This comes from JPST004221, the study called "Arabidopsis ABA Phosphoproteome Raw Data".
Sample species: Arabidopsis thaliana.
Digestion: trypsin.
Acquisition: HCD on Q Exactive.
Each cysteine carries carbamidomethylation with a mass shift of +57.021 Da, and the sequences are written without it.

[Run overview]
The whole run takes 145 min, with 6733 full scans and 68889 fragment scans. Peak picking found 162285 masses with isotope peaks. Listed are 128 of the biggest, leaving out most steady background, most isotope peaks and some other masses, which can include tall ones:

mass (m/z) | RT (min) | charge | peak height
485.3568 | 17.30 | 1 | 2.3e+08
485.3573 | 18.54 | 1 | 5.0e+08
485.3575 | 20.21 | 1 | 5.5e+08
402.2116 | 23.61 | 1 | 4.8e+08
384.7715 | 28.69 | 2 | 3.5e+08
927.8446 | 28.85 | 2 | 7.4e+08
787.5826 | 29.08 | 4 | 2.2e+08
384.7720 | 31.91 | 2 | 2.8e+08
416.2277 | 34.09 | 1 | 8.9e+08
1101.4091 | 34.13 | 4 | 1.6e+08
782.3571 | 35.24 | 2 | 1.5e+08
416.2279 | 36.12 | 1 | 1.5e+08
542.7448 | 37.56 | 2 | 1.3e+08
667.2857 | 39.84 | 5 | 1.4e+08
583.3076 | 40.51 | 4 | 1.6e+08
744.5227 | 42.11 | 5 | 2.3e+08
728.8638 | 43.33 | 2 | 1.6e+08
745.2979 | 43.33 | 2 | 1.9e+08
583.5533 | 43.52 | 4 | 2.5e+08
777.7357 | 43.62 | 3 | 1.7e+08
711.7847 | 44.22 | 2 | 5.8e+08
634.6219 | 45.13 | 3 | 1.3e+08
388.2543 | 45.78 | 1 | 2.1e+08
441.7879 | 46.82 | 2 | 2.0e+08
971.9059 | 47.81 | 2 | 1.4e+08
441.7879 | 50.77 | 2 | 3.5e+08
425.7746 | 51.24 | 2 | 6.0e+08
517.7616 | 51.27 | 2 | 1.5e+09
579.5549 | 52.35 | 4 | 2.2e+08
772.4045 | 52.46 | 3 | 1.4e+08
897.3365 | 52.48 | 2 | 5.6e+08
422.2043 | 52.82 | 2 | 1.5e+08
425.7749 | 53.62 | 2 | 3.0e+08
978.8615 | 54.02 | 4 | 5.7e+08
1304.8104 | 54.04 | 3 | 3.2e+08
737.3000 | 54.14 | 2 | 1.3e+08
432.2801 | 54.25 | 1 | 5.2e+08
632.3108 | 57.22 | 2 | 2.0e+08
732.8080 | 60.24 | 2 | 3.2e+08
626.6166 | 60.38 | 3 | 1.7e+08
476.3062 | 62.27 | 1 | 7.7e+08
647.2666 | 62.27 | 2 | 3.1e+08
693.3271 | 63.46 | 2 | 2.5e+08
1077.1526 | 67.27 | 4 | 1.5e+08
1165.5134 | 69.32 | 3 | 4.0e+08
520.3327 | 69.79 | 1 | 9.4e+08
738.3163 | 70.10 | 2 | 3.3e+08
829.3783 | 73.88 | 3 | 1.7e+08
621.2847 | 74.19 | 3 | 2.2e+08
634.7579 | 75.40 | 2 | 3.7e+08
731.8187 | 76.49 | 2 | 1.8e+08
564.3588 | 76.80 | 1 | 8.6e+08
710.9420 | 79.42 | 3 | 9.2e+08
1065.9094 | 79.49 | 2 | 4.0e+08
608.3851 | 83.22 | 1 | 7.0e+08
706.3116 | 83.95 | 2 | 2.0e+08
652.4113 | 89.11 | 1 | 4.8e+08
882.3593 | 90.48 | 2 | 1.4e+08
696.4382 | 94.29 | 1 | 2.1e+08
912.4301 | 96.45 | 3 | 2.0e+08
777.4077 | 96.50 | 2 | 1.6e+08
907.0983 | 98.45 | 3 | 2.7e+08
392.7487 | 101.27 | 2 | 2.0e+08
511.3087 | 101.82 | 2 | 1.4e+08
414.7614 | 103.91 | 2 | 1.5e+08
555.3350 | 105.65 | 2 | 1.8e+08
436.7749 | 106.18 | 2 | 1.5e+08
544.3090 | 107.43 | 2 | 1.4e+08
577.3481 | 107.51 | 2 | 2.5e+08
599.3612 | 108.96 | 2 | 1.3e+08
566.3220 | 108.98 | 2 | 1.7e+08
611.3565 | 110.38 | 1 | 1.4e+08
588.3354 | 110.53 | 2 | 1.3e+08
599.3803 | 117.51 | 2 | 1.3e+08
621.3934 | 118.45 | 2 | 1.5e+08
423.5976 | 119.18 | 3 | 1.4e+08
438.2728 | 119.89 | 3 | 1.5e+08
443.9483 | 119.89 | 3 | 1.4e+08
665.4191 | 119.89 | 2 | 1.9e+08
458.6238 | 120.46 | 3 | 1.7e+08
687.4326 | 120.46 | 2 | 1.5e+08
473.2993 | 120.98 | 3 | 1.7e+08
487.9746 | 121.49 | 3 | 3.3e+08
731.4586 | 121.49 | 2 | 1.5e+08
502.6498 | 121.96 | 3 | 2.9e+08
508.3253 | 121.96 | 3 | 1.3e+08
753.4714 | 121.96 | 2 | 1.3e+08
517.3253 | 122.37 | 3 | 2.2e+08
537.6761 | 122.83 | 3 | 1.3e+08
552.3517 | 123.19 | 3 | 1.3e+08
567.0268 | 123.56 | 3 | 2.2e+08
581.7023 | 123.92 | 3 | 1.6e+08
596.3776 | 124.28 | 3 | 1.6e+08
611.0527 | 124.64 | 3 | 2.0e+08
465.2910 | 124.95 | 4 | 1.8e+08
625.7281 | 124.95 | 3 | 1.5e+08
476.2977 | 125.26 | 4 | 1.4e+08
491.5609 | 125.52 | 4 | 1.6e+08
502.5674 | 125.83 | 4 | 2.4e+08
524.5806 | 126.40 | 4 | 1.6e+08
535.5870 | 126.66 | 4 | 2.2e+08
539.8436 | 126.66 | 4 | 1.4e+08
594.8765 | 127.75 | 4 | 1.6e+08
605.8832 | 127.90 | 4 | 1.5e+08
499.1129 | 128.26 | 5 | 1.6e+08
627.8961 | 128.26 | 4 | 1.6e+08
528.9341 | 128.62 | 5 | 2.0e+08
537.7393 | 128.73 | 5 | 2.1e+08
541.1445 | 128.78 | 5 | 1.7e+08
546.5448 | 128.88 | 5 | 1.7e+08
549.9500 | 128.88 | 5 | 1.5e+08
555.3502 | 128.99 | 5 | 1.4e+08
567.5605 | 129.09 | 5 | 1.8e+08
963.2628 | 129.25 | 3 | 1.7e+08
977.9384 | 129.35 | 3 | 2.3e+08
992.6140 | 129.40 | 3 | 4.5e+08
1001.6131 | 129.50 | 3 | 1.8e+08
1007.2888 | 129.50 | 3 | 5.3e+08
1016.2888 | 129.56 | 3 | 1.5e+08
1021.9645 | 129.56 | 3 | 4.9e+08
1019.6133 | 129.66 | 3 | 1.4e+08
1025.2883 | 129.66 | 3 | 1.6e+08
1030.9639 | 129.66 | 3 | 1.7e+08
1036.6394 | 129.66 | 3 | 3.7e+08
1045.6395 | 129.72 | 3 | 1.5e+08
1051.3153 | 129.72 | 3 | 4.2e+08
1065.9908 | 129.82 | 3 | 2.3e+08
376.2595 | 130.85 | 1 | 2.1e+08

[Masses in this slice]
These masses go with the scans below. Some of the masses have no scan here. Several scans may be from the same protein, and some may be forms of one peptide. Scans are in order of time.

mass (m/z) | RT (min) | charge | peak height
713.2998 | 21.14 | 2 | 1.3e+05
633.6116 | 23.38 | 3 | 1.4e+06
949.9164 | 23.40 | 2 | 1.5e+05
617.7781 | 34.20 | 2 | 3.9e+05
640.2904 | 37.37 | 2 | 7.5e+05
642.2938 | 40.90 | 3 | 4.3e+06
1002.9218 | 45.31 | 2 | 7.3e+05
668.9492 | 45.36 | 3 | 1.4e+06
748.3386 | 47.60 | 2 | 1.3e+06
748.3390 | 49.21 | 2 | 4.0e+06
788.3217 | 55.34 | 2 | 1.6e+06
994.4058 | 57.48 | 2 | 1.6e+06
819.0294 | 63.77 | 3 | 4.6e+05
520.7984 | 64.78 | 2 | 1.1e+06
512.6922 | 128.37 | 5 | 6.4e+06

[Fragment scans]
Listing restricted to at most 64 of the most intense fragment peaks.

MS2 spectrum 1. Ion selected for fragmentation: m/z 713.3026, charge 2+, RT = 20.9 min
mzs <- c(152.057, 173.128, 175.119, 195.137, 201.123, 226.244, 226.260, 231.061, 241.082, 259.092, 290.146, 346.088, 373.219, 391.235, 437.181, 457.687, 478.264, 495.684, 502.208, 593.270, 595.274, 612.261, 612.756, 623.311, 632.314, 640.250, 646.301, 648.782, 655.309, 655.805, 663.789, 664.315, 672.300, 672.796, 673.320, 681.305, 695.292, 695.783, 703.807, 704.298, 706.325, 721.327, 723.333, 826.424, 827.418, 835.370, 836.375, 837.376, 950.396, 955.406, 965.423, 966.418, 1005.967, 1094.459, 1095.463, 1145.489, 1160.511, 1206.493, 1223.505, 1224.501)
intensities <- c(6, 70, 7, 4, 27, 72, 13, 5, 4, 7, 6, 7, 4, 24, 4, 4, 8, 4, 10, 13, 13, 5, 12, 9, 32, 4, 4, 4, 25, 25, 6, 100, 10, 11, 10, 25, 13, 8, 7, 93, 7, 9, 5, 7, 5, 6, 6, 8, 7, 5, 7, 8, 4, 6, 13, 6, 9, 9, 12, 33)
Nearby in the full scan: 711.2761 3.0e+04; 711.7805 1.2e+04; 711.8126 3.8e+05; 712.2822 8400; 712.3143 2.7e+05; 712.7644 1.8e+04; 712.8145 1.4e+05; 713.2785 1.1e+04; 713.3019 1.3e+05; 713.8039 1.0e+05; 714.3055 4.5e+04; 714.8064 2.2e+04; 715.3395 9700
First choice: no peptide assigned

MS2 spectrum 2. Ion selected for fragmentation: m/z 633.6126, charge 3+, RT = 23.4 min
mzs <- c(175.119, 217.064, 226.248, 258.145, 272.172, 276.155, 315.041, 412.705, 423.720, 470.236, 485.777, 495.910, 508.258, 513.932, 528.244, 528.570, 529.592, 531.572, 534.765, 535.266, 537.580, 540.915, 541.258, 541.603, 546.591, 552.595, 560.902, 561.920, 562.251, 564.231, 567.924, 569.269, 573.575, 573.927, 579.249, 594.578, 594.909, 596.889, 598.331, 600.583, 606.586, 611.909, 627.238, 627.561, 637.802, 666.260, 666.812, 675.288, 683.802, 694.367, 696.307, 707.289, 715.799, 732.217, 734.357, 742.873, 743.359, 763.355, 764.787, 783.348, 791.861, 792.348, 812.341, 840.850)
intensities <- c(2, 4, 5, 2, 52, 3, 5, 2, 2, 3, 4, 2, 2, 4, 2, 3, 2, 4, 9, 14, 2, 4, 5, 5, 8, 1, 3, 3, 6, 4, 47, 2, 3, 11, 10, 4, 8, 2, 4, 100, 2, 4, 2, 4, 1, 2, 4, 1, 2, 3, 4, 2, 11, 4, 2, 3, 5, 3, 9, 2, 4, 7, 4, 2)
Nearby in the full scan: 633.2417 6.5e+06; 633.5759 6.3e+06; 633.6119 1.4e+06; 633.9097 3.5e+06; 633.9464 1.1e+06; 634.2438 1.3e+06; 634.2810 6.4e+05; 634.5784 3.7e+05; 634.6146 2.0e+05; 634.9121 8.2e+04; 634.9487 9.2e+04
First choice: RESVNQGS(ph)DAIDRDEK, 50%; alternatively RES(ph)VNQGSDAIDRDEK, 10%; alternatively none of these, 40%
Annotation, taking the likeliest candidate: 258.145 [y2-H2O] | 276.155 [y2] | 423.720 [y7++] | 569.269 [b5-NH3] | 763.355 [b14-H3PO4++] | 812.341 [b14++]

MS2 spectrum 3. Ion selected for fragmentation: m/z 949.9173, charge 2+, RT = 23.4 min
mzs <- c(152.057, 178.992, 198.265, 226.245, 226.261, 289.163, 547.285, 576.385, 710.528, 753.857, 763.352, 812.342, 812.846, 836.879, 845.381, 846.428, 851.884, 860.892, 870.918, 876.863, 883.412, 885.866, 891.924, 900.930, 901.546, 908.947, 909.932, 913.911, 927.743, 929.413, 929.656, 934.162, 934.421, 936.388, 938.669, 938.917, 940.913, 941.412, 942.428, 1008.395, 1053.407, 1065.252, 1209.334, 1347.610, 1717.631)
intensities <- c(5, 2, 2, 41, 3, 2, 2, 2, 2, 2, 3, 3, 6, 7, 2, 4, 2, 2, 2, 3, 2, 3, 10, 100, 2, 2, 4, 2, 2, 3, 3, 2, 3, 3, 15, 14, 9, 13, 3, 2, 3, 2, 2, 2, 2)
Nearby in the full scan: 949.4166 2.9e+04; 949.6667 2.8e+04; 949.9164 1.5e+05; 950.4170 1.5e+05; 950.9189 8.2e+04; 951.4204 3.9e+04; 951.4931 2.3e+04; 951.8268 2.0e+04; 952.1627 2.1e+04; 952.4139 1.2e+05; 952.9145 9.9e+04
First choice: RES(ph)VNQGSDAIDRDEK, 80%; alternatively RESVNQGS(ph)DAIDRDEK, 10%
Annotation, taking the likeliest candidate: 547.285 [y4] | 763.352 [b14-H3PO4++] | 812.342 [b14++] | 812.846 [b14++ 13C] | 846.428 [y7] | 876.863 [b15++] | 900.930 [precursor-H3PO4++] | 940.913 [precursor-H2O++] | 941.412 [precursor-NH3++] | 1053.407 [b9] | 1347.610 [y12]

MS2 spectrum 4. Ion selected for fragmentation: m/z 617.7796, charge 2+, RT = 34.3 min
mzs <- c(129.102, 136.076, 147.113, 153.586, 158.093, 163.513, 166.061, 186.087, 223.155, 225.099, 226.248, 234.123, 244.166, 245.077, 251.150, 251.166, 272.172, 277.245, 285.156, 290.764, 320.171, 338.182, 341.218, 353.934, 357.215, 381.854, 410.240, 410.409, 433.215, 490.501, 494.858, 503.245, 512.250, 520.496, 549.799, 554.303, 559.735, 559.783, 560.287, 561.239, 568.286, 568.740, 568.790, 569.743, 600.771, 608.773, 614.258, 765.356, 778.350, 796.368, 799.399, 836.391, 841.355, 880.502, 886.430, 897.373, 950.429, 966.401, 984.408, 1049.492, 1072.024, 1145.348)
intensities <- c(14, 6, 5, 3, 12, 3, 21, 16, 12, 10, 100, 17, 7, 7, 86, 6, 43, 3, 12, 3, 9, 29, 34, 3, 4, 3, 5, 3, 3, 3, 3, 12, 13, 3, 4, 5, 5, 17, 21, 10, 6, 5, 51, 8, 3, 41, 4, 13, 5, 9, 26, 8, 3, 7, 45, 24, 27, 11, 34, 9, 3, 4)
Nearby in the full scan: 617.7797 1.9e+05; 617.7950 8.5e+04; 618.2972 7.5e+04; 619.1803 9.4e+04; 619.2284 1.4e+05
First choice: LHSPYES(ph)PPK, 99%
Annotation: 129.102 [y1-H2O] | 136.076 [imm. Y] | 147.113 [y1] | 223.155 [a2] | 225.099 [int(HS)] | 244.166 [y2] | 251.150 [b2] | 320.171 [b3-H2O] | 338.182 [b3] | 341.218 [y3] | 410.240 [y4-H3PO4] | 512.250 [y9-H3PO4++] | 561.239 [y9++] | 568.790 [precursor-H3PO4++] | 608.773 [precursor-H2O++] | 796.368 [b7-H3PO4] | 799.399 [y7-H3PO4] | 886.430 [y8-H3PO4] | 897.373 [y7] | 966.401 [y8-H2O] | 984.408 [y8]

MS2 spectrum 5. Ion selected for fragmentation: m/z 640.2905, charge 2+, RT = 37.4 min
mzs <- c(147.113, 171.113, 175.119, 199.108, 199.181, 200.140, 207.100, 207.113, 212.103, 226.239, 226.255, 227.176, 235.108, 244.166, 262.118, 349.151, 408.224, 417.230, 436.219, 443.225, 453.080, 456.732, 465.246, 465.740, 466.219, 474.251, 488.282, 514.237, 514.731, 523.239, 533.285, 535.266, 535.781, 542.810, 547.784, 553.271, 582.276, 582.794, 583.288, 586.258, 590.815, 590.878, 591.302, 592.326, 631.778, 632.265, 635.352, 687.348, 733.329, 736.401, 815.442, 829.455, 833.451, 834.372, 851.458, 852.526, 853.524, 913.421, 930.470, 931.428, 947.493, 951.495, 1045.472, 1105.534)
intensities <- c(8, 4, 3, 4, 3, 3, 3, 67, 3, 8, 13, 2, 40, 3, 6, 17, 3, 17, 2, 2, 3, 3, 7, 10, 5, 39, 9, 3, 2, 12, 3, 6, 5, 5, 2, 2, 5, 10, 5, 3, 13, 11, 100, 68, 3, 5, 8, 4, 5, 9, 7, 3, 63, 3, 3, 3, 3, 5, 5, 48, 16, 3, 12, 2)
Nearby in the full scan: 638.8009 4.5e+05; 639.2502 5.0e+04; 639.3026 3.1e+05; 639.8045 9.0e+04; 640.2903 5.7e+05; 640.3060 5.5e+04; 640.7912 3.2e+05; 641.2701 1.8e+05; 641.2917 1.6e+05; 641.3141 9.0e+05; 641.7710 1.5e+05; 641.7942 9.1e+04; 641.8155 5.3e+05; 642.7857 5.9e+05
First choice: SFNPTFGSS(ph)KK, 50%; alternatively SFNPTFGS(ph)SKK, 50%
Annotation, taking the likeliest candidate: 147.113 [y1] | 171.113 [int(PT-CO)] | 199.108 [int(PT)] | 207.113 [a2] | 212.103 [int(NP)] | 235.108 [b2] | 262.118 [int(FN)] | 349.151 [b3] | 417.230 [y8-H3PO4++] | 466.219 [y8++] | 474.251 [y9-H3PO4++] | 488.282 [y5-H3PO4] | 514.237 [y9-H2O++] | 514.731 [y9-NH3++] | 523.239 [y9++] | 547.784 [y10-H3PO4++] | 586.258 [y5] | 591.302 [precursor-H3PO4++] | 631.778 [precursor-NH3++] | 635.352 [y6-H3PO4] | 733.329 [y6] | 736.401 [y7-H3PO4] | 833.451 [y8-H3PO4] | 834.372 [y7] | 913.421 [y8-H2O] | 931.428 [y8] | 947.493 [y9-H3PO4] | 1045.472 [y9]

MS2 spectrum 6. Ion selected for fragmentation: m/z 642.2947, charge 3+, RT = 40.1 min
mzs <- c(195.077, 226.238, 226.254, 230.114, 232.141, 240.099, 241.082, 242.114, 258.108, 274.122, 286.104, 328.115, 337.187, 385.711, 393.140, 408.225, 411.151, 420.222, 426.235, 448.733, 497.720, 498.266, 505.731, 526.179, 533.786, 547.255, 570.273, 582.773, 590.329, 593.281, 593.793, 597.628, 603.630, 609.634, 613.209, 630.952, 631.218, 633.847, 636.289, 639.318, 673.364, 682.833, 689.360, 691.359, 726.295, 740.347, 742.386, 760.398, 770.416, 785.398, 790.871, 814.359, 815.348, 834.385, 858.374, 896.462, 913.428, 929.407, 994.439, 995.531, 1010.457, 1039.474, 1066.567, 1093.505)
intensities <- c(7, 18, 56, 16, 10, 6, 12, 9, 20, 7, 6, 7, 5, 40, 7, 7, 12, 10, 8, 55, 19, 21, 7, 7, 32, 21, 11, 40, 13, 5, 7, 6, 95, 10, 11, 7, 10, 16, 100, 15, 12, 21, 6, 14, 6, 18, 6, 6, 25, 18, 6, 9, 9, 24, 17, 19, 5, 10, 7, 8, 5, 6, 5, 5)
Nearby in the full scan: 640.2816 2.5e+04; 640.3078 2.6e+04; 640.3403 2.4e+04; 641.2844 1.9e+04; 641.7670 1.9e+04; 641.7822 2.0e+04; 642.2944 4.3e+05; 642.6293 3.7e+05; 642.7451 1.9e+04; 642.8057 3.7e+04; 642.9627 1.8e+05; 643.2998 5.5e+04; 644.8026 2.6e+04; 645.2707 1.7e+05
First choice: QESTDSLAVGS(ph)PPKSEGR, 99%
Annotation: 230.114 [a2] | 232.141 [y2] | 240.099 [b2-H2O] | 241.082 [b2-NH3] | 258.108 [b2] | 328.115 [b3-NH3] | 337.187 [y6++] | 385.711 [y7++] | 420.222 [y8-H3PO4++] | 448.733 [y9-H3PO4++] | 497.720 [y9++] | 498.266 [y10-H3PO4++] | 533.786 [y11-H3PO4++] | 547.255 [y10++] | 582.773 [y11++] | 590.329 [y12-H3PO4++] | 609.634 [precursor-H3PO4+++] | 631.218 [b6-NH3] | 633.847 [y13-H3PO4++] | 636.289 [precursor-H2O+++] | 639.318 [y12++] | 673.364 [y6] | 682.833 [y13++] | 691.359 [y14-H3PO4++] | 740.347 [y14++] | 770.416 [y7] | 785.398 [y16-H3PO4++] | 790.871 [y15++] | 814.359 [b8-H2O] | 815.348 [b8-NH3] | 834.385 [y16++] | 896.462 [y9-H3PO4] | 913.428 [b9-H2O] | 994.439 [y9] | 995.531 [y10-H3PO4] | 1066.567 [y11-H3PO4] | 1093.505 [y10]

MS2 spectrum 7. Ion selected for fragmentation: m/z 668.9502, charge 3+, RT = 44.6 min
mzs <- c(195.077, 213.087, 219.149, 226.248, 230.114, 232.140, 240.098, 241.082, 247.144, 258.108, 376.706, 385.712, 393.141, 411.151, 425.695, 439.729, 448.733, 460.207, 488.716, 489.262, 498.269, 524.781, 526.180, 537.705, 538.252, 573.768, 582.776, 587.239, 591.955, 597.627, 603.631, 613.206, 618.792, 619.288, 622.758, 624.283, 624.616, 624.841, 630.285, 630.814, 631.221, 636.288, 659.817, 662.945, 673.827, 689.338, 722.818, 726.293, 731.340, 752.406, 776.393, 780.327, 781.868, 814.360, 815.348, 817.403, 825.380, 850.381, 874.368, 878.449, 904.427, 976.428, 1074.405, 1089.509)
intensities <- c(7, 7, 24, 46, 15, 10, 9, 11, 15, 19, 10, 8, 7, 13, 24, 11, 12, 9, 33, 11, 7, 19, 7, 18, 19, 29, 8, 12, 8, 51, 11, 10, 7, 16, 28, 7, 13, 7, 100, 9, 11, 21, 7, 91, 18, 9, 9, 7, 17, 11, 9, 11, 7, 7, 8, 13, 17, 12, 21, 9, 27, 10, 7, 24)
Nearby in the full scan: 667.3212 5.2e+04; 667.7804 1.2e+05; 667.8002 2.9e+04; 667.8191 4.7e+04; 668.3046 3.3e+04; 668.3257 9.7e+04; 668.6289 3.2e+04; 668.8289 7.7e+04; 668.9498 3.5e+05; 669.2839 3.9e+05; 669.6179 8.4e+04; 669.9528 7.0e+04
Compared with scan 6, the neutral mass is about 79.97 Da heavier. Recurring here: scan 6's b2 and y2. Shifted by that mass, divided by the ion's charge: scan 6's y7 to 850.381, y7++ to 425.695, y9 to 1074.405, y9++ to 537.705, y10++ to 587.239.
First choice: QESTDSLAVGS(ph)PPKS(ph)EGR, 99%
Annotation: 230.114 [a2] | 232.140 [y2] | 240.098 [b2-H2O] | 241.082 [b2-NH3] | 258.108 [b2] | 376.706 [y7-H3PO4++] | 425.695 [y7++] | 460.207 [y8-H3PO4++] | 488.716 [y9-H3PO4++] | 537.705 [y9++] | 538.252 [y10-H3PO4++] | 573.768 [y11-H3PO4++] | 587.239 [y10++] | 622.758 [y11++] | 631.221 [b6-NH3] | 636.288 [precursor-H3PO4+++] | 662.945 [precursor-H2O+++] | 673.827 [y13-H3PO4++] | 722.818 [y13++] | 731.340 [y14-H3PO4++] | 752.406 [y7-H3PO4] | 780.327 [y14++] | 781.868 [y15-H3PO4++] | 814.360 [b8-H2O] | 815.348 [b8-NH3] | 825.380 [y16-H3PO4++] | 850.381 [y7] | 874.368 [y16++] | 976.428 [y9-H3PO4] | 1074.405 [y9]

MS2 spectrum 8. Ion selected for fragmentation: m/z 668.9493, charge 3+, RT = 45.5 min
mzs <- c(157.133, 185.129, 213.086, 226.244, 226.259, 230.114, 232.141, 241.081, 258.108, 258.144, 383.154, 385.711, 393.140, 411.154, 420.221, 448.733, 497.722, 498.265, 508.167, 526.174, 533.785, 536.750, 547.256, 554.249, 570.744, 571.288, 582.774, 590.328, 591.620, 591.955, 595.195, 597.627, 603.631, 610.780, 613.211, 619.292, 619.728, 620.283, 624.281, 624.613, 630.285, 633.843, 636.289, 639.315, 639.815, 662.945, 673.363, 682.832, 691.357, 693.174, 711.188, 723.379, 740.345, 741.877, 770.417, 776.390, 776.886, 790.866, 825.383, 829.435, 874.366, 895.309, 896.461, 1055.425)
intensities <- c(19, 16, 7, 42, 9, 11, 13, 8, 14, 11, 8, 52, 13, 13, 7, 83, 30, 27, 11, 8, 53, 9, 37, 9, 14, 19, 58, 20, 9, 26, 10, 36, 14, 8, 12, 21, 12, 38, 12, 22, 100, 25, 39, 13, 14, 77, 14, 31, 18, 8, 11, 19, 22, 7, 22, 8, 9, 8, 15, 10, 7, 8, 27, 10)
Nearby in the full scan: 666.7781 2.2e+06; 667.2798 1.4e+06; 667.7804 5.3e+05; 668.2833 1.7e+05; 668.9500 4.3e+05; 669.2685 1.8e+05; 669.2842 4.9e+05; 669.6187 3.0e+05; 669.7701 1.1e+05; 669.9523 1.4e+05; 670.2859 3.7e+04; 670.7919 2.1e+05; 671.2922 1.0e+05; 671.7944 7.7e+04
Same precursor as scan 7. A modification may sit on another residue here, which would move the fragments between the two sites. Shared peaks include that scan's b2, y2 and y16++.
First choice: QES(ph)TDSLAVGS(ph)PPKSEGR, 98%
Annotation: 157.133 [int(LA-CO)] | 185.129 [int(LA)] | 230.114 [a2] | 232.141 [y2] | 241.081 [b2-NH3] | 258.108 [b2] | 385.711 [y7++] | 420.221 [y8-H3PO4++] | 448.733 [y9-H3PO4++] | 497.722 [y9++] | 498.265 [y10-H3PO4++] | 533.785 [y11-H3PO4++] | 547.256 [y10++] | 582.774 [y11++] | 590.328 [y12-H3PO4++] | 633.843 [y13-H3PO4++] | 636.289 [precursor-H3PO4+++] | 639.315 [y12++] | 639.815 [y12++ 13C] | 662.945 [precursor-H2O+++] | 673.363 [y6] | 682.832 [y13++] | 691.357 [y14-H3PO4++] | 711.188 [b6-NH3] | 740.345 [y14++] | 741.877 [y15-H3PO4++] | 770.417 [y7] | 790.866 [y15++] | 825.383 [y16-H3PO4++] | 874.366 [y16++] | 895.309 [b8-NH3] | 896.461 [y9-H3PO4]

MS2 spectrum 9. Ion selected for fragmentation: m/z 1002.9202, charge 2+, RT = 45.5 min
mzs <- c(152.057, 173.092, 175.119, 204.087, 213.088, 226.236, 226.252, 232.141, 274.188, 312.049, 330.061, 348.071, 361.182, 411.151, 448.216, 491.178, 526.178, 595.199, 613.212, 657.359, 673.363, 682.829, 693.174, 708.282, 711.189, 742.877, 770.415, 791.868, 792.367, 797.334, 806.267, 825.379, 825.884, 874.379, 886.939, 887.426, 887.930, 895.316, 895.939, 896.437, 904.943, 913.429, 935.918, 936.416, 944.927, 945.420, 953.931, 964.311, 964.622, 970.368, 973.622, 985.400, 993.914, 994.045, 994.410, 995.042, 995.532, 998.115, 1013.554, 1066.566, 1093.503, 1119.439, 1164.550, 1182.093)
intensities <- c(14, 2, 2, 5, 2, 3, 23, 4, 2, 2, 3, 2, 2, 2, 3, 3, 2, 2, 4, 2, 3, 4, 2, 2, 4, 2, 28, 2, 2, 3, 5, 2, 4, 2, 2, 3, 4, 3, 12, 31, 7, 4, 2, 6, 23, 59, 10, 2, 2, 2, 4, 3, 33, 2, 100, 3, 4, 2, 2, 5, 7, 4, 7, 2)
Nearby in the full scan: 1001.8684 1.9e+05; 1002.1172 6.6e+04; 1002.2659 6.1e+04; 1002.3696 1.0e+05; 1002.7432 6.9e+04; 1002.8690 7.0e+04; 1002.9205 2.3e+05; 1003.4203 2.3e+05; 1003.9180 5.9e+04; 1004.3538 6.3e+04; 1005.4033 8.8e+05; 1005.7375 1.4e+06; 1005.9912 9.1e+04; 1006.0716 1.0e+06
Same neutral mass as scan 8, in a different charge state and at about the same time. The peaks in common include that scan's y2, y6, y7 and y13++.
First choice: QES(ph)TDSLAVGS(ph)PPKSEGR, 55%; alternatively QEST(ph)DSLAVGS(ph)PPKSEGR, 45%
Annotation, taking the likeliest candidate: 175.119 [y1] | 232.141 [y2] | 361.182 [y3] | 448.216 [y4] | 673.363 [y6] | 682.829 [y13++] | 711.189 [b6-NH3] | 770.415 [y7] | 825.379 [y16-H3PO4++] | 825.884 [y16-H3PO4++ 13C] | 895.316 [b8-NH3] | 913.429 [b9-H3PO4] | 953.931 [precursor-H3PO4++] | 993.914 [precursor-H2O++] | 994.410 [precursor-NH3++] | 995.532 [y10-H3PO4] | 1066.566 [y11-H3PO4] | 1093.503 [y10] | 1164.550 [y11]

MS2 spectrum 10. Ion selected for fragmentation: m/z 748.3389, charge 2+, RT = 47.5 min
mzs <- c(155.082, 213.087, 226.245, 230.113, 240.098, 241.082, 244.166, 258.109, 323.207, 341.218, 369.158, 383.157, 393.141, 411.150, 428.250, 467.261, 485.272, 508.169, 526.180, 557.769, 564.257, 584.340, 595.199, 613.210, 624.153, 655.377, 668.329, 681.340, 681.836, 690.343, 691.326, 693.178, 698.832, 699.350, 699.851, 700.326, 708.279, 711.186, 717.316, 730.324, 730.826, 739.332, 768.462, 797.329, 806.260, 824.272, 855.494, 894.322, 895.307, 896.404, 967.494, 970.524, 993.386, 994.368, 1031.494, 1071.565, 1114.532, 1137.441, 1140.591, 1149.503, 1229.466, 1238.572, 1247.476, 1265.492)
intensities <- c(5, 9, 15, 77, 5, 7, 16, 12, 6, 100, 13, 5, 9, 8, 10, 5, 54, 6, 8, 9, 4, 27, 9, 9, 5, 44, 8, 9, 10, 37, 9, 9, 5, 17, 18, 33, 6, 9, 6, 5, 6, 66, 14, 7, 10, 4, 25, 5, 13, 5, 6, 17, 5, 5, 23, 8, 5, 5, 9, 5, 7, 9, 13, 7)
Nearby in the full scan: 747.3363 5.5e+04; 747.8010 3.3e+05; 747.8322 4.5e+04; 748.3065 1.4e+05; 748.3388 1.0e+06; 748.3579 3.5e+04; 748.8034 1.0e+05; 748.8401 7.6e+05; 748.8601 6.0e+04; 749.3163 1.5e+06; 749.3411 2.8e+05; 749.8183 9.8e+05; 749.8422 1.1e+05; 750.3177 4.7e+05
Relative to scan 6, this peptide measures about 429.20 Da lighter. The peaks in common include that scan's b2. Moved by the same mass: that scan's y6 to 244.166 (y2 here), y7 to 341.218 (y3 here).
First choice: QES(ph)TDSLAVGSPPK, 95%
Annotation: 230.113 [a2] | 240.098 [b2-H2O] | 241.082 [b2-NH3] | 244.166 [y2] | 258.109 [b2] | 323.207 [y3-H2O] | 341.218 [y3] | 428.250 [y4] | 467.261 [y5-H2O] | 485.272 [y5] | 584.340 [y6] | 624.153 [b5-NH3] | 655.377 [y7] | 699.350 [precursor-H3PO4++] | 699.851 [precursor-H3PO4++ 13C] | 711.186 [b6-NH3] | 739.332 [precursor-H2O++] | 768.462 [y8] | 824.272 [b7-NH3] | 855.494 [y9] | 894.322 [b8-H2O] | 895.307 [b8-NH3] | 970.524 [y10] | 993.386 [b9-H2O] | 994.368 [b9-NH3] | 1071.565 [y11] | 1137.441 [b11-H2O] | 1140.591 [y12-H3PO4] | 1238.572 [y12]

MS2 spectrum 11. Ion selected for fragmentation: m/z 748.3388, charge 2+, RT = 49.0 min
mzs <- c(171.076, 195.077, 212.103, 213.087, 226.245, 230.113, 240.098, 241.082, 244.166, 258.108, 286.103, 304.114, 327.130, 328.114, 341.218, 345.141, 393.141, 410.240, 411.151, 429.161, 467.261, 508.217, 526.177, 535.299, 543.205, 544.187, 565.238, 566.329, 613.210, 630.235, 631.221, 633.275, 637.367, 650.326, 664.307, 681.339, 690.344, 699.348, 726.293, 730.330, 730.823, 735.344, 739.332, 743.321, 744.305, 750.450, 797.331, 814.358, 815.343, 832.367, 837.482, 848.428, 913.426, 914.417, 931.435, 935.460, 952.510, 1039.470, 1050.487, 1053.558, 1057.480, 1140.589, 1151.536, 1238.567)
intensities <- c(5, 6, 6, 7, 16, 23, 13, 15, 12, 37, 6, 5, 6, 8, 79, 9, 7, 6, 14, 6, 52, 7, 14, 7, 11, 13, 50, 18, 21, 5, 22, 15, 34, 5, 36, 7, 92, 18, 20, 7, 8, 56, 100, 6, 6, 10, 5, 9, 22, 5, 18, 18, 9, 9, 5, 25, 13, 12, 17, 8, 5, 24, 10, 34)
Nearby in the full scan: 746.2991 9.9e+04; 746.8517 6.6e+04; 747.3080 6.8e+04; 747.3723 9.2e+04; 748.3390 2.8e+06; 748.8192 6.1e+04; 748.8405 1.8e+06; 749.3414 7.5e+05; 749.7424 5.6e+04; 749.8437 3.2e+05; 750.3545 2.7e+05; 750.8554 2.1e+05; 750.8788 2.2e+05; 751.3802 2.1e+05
The same precursor as scan 10. A modification may sit on another residue here, which would move the fragments between the two sites. Shared peaks include that scan's b2, y2, y3 and y12.
First choice: QESTDSLAVGS(ph)PPK, 99%
Annotation: 230.113 [a2] | 240.098 [b2-H2O] | 241.082 [b2-NH3] | 244.166 [y2] | 258.108 [b2] | 286.103 [int(STD-H2O)] | 304.114 [int(STD)] | 327.130 [b3-H2O] | 328.114 [b3-NH3] | 341.218 [y3] | 345.141 [b3] | 410.240 [y4-H3PO4] | 429.161 [b4-NH3] | 467.261 [y5-H3PO4] | 508.217 [y4] | 543.205 [b5-H2O] | 544.187 [b5-NH3] | 565.238 [y5] | 566.329 [y6-H3PO4] | 630.235 [b6-H2O] | 631.221 [b6-NH3] | 637.367 [y7-H3PO4] | 664.307 [y6] | 699.348 [precursor-H3PO4++] | 735.344 [y7] | 739.332 [precursor-H2O++] | 743.321 [b7-H2O] | 744.305 [b7-NH3] | 750.450 [y8-H3PO4] | 814.358 [b8-H2O] | 815.343 [b8-NH3] | 832.367 [b8] | 837.482 [y9-H3PO4] | 848.428 [y8] | 913.426 [b9-H2O] | 914.417 [b9-NH3] | 931.435 [b9] | 935.460 [y9] | 952.510 [y10-H3PO4] | 1050.487 [y10] | 1053.558 [y11-H3PO4] | 1057.480 [b11-H3PO4] | 1140.589 [y12-H3PO4] | 1151.536 [y11] | 1238.567 [y12]

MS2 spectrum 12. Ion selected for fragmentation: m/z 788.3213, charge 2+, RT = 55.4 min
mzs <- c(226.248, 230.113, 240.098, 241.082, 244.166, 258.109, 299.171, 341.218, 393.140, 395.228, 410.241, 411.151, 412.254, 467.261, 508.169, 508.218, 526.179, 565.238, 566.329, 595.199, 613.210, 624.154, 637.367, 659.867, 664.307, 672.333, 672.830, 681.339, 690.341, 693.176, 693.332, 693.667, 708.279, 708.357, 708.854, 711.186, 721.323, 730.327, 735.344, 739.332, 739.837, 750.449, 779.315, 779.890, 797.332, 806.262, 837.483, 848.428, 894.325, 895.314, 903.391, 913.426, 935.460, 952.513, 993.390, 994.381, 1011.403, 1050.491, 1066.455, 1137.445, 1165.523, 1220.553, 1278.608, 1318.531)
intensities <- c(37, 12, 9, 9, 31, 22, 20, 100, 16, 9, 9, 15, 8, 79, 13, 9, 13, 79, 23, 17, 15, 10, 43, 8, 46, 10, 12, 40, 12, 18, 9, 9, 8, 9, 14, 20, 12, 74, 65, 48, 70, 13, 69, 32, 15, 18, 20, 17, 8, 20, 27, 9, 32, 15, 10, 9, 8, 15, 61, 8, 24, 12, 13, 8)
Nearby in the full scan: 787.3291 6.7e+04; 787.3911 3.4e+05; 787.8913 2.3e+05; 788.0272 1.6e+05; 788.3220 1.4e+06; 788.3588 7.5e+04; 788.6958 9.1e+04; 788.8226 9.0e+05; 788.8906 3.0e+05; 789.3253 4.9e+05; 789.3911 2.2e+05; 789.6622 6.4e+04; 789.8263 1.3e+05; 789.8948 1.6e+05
Against scan 10, the neutral mass is about 79.96 Da heavier. The peaks in common include that scan's b2, y2 and y3. Moved by the same mass: that scan's y4 to 508.218, y5 to 565.238, y6 to 664.307, y7 to 735.344, y8 to 848.428.
First choice: QES(ph)TDSLAVGS(ph)PPK, 85%; alternatively QEST(ph)DSLAVGS(ph)PPK, 15%
Annotation, taking the likeliest candidate: 230.113 [a2] | 240.098 [b2-H2O] | 241.082 [b2-NH3] | 244.166 [y2] | 258.109 [b2] | 341.218 [y3] | 410.241 [y4-H3PO4] | 467.261 [y5-H3PO4] | 508.218 [y4] | 565.238 [y5] | 566.329 [y6-H3PO4] | 624.154 [b5-NH3] | 637.367 [y7-H3PO4] | 664.307 [y6] | 711.186 [b6-NH3] | 735.344 [y7] | 739.332 [precursor-H3PO4++] | 739.837 [precursor-H3PO4++ 13C] | 750.449 [y8-H3PO4] | 779.315 [precursor-H2O++] | 837.483 [y9-H3PO4] | 848.428 [y8] | 894.325 [b8-H2O] | 895.314 [b8-NH3] | 913.426 [b9-H3PO4] | 935.460 [y9] | 952.513 [y10-H3PO4] | 993.390 [b9-H2O] | 994.381 [b9-NH3] | 1011.403 [b9] | 1050.491 [y10] | 1137.445 [b11-H3PO4] | 1220.553 [y12-H3PO4] | 1318.531 [y12]

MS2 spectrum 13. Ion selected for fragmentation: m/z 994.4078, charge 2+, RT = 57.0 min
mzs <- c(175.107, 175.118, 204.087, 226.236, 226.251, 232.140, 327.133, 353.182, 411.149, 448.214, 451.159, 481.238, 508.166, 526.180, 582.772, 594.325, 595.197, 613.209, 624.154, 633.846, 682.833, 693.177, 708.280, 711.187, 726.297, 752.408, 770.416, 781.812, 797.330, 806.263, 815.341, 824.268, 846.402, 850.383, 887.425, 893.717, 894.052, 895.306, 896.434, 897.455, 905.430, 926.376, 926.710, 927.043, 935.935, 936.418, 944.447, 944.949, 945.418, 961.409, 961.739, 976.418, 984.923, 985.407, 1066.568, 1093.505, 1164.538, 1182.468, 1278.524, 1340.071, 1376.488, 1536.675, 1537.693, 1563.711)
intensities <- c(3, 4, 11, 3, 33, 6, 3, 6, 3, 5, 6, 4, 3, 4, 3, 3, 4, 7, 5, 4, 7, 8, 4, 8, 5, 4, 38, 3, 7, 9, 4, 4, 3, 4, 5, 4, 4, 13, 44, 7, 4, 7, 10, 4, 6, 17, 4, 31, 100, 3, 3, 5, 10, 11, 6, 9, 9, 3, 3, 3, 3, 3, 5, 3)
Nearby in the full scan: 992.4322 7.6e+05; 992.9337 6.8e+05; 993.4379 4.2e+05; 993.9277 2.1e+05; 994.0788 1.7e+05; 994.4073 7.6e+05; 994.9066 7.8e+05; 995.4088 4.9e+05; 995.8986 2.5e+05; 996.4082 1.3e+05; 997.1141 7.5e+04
Against scan 8, this peptide measures about 17.03 Da lighter. Recurring here: that scan's y2, y7, y11++ and y13++.
First choice: (pyro)-QES(ph)TDSLAVGS(ph)PPKSEGR, 55%; alternatively (pyro)-QEST(ph)DSLAVGS(ph)PPKSEGR, 40%
Annotation, taking the likeliest candidate: 175.118 [y1] | 232.140 [y2] | 411.149 [b4-H3PO4] | 448.214 [y4] | 526.180 [b5-H3PO4] | 582.772 [y11++] | 613.209 [b6-H3PO4] | 624.154 [b5] | 633.846 [y13-H3PO4++] | 682.833 [y13++] | 693.177 [b6-H2O] | 711.187 [b6] | 726.297 [b7-H3PO4] | 752.408 [y7-H2O] | 770.416 [y7] | 797.330 [b8-H3PO4] | 806.263 [b7-H2O] | 824.268 [b7] | 895.306 [b8] | 945.418 [precursor-H3PO4++] | 976.418 [y9-H2O] | 985.407 [precursor-H2O++] | 1066.568 [y11-H3PO4] | 1093.505 [y10] | 1164.538 [y11] | 1563.711 [y15-NH3]

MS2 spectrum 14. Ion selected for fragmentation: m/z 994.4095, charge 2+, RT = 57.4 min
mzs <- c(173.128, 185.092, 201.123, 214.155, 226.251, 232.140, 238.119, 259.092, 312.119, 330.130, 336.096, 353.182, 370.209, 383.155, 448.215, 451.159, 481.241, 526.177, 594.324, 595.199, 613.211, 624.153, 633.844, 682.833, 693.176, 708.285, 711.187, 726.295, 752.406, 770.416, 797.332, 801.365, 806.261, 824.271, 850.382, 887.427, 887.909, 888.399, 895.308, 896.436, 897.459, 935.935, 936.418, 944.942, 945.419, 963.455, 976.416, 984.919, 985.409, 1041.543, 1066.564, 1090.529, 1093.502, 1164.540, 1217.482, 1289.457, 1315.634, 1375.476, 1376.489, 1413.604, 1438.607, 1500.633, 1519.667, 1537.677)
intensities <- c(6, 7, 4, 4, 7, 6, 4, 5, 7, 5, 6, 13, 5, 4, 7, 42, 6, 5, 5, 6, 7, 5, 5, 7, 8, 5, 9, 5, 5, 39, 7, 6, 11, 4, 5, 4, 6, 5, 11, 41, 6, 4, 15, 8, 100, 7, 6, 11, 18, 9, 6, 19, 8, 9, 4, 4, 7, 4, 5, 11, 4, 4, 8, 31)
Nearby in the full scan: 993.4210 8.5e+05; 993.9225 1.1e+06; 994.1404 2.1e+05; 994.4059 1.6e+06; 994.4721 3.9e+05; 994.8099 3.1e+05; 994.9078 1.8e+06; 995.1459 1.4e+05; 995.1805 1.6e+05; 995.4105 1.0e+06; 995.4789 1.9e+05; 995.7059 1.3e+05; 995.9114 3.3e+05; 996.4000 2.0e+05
First choice: (pyro)-QES(ph)TDSLAVGS(ph)PPKSEGR, 45%; alternatively (pyro)-QEST(ph)DSLAVGS(ph)PPKSEGR, 40%
Annotation, taking the likeliest candidate: 173.128 [int(SL-CO)] | 201.123 [int(SL)] | 232.140 [y2] | 448.215 [y4] | 526.177 [b5-H3PO4] | 613.211 [b6-H3PO4] | 624.153 [b5] | 633.844 [y13-H3PO4++] | 682.833 [y13++] | 693.176 [b6-H2O] | 711.187 [b6] | 726.295 [b7-H3PO4] | 752.406 [y7-H2O] | 770.416 [y7] | 797.332 [b8-H3PO4] | 806.261 [b7-H2O] | 824.271 [b7] | 895.308 [b8] | 945.419 [precursor-H3PO4++] | 985.409 [precursor-H2O++] | 1066.564 [y11-H3PO4] | 1093.502 [y10] | 1164.540 [y11] | 1217.482 [b12-H3PO4]

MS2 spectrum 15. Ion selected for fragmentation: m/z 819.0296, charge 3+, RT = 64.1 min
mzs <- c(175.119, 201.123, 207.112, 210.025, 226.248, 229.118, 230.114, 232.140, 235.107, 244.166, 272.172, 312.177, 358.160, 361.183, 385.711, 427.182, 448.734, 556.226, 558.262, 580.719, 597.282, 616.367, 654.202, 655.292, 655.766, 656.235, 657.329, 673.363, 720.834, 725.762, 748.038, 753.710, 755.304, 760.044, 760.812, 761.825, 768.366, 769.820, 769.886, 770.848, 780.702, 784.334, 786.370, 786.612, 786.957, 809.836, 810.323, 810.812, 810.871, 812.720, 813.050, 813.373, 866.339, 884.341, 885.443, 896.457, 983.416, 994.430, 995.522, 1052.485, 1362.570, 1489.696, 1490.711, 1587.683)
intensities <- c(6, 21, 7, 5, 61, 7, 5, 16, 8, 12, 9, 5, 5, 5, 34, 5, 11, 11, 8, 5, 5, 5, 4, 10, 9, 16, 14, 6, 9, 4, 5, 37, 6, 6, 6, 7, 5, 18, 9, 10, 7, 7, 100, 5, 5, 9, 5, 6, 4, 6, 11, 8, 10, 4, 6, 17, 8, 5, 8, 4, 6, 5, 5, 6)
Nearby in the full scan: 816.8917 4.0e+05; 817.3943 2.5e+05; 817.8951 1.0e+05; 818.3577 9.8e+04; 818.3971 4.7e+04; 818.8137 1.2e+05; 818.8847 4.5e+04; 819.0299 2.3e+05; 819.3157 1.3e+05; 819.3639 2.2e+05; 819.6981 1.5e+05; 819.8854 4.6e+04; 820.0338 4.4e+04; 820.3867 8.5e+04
First choice: FFRQESTDS(ph)LAVGS(ph)PPKSEGR, 50%; alternatively FFRQES(ph)TDSLAVGS(ph)PPKSEGR, 25%; alternatively FFRQEST(ph)DSLAVGS(ph)PPKSEGR, 15%
Annotation, taking the likeliest candidate: 175.119 [y1] | 232.140 [y2] | 361.183 [y3] | 385.711 [y7++] | 448.734 [y9-H3PO4++] | 580.719 [b9-H2O++] | 597.282 [b10-H3PO4++] | 673.363 [y6] | 786.370 [precursor-H3PO4+++] | 896.457 [y9-H3PO4] | 994.430 [y9] | 995.522 [y10-H3PO4] | 1362.570 [b11] | 1587.683 [b14-H3PO4]

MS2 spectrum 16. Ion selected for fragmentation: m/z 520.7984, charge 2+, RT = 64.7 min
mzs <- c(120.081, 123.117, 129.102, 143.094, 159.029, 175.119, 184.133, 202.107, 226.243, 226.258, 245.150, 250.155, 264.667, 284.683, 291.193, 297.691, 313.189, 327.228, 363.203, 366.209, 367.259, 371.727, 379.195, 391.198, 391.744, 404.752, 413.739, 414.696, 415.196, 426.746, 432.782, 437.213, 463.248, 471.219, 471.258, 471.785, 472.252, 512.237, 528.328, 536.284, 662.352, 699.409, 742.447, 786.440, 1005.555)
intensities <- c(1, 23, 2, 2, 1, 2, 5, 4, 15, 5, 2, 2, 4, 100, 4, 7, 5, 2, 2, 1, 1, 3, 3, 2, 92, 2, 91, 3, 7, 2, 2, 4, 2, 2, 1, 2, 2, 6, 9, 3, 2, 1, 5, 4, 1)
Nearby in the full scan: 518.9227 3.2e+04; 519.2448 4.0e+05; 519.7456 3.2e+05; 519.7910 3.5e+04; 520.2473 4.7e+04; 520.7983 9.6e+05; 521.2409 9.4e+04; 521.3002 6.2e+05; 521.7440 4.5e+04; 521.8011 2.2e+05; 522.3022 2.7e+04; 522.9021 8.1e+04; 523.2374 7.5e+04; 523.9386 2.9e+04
First choice: no reliable match

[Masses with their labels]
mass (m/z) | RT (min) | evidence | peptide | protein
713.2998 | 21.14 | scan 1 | unknown | -
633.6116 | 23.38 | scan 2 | RESVNQGS(ph)DAIDRDEK (only a guess) | Regulator of chromosome condensation (RCC1) family with FYVE zinc finger domain-containing protein (F4K148), if the peptide is right
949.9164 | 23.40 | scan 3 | RES(ph)VNQGSDAIDRDEK (site uncertain) | Regulator of chromosome condensation (RCC1) family with FYVE zinc finger domain-containing protein (F4K148)
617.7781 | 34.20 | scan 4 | LHSPYES(ph)PPK | Regulator of chromosome condensation (RCC1) family with FYVE zinc finger domain-containing protein (F4K148)
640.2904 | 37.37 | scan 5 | SFNPTFGSS(ph)KK (site uncertain) | Regulator of chromosome condensation (RCC1) family with FYVE zinc finger domain-containing protein (F4K148)
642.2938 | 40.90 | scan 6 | QESTDSLAVGS(ph)PPKSEGR | Uncharacterized protein (A0A384L969)
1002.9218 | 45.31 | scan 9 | QES(ph)TDSLAVGS(ph)PPKSEGR (site uncertain) | Uncharacterized protein (A0A384L969)
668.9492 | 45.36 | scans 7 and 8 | QESTDSLAVGS(ph)PPKS(ph)EGR | Uncharacterized protein (A0A384L969)
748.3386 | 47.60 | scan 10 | QES(ph)TDSLAVGSPPK | Uncharacterized protein (A0A384L969)
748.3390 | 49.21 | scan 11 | QESTDSLAVGS(ph)PPK | Uncharacterized protein (A0A384L969)
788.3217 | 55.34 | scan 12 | QES(ph)TDSLAVGS(ph)PPK (site uncertain) | Uncharacterized protein (A0A384L969)
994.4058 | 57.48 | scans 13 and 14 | (pyro)-QES(ph)TDSLAVGS(ph)PPKSEGR (site uncertain) | Uncharacterized protein (A0A384L969)
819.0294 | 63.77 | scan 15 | FFRQESTDS(ph)LAVGS(ph)PPKSEGR (site uncertain) | Uncharacterized protein (A0A384L969)
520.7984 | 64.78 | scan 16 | unknown | -
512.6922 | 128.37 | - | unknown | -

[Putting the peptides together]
- Scans 3, 4 and 5: 3 peptides of Regulator of chromosome condensation (RCC1) family with FYVE zinc finger domain-containing protein (At5g19420, F4K148). These scans cover residues 217-226, 772-787 and 843-853 of its 1139 residues. Scan 2 may belong here too.
- Scans 6, 7, 8, 9, 10, 11, 12, 13, 14 and 15: 3 peptides of Uncharacterized protein (At1g59710, A0A384L969). These scans cover residues 191-211 of its 326 residues.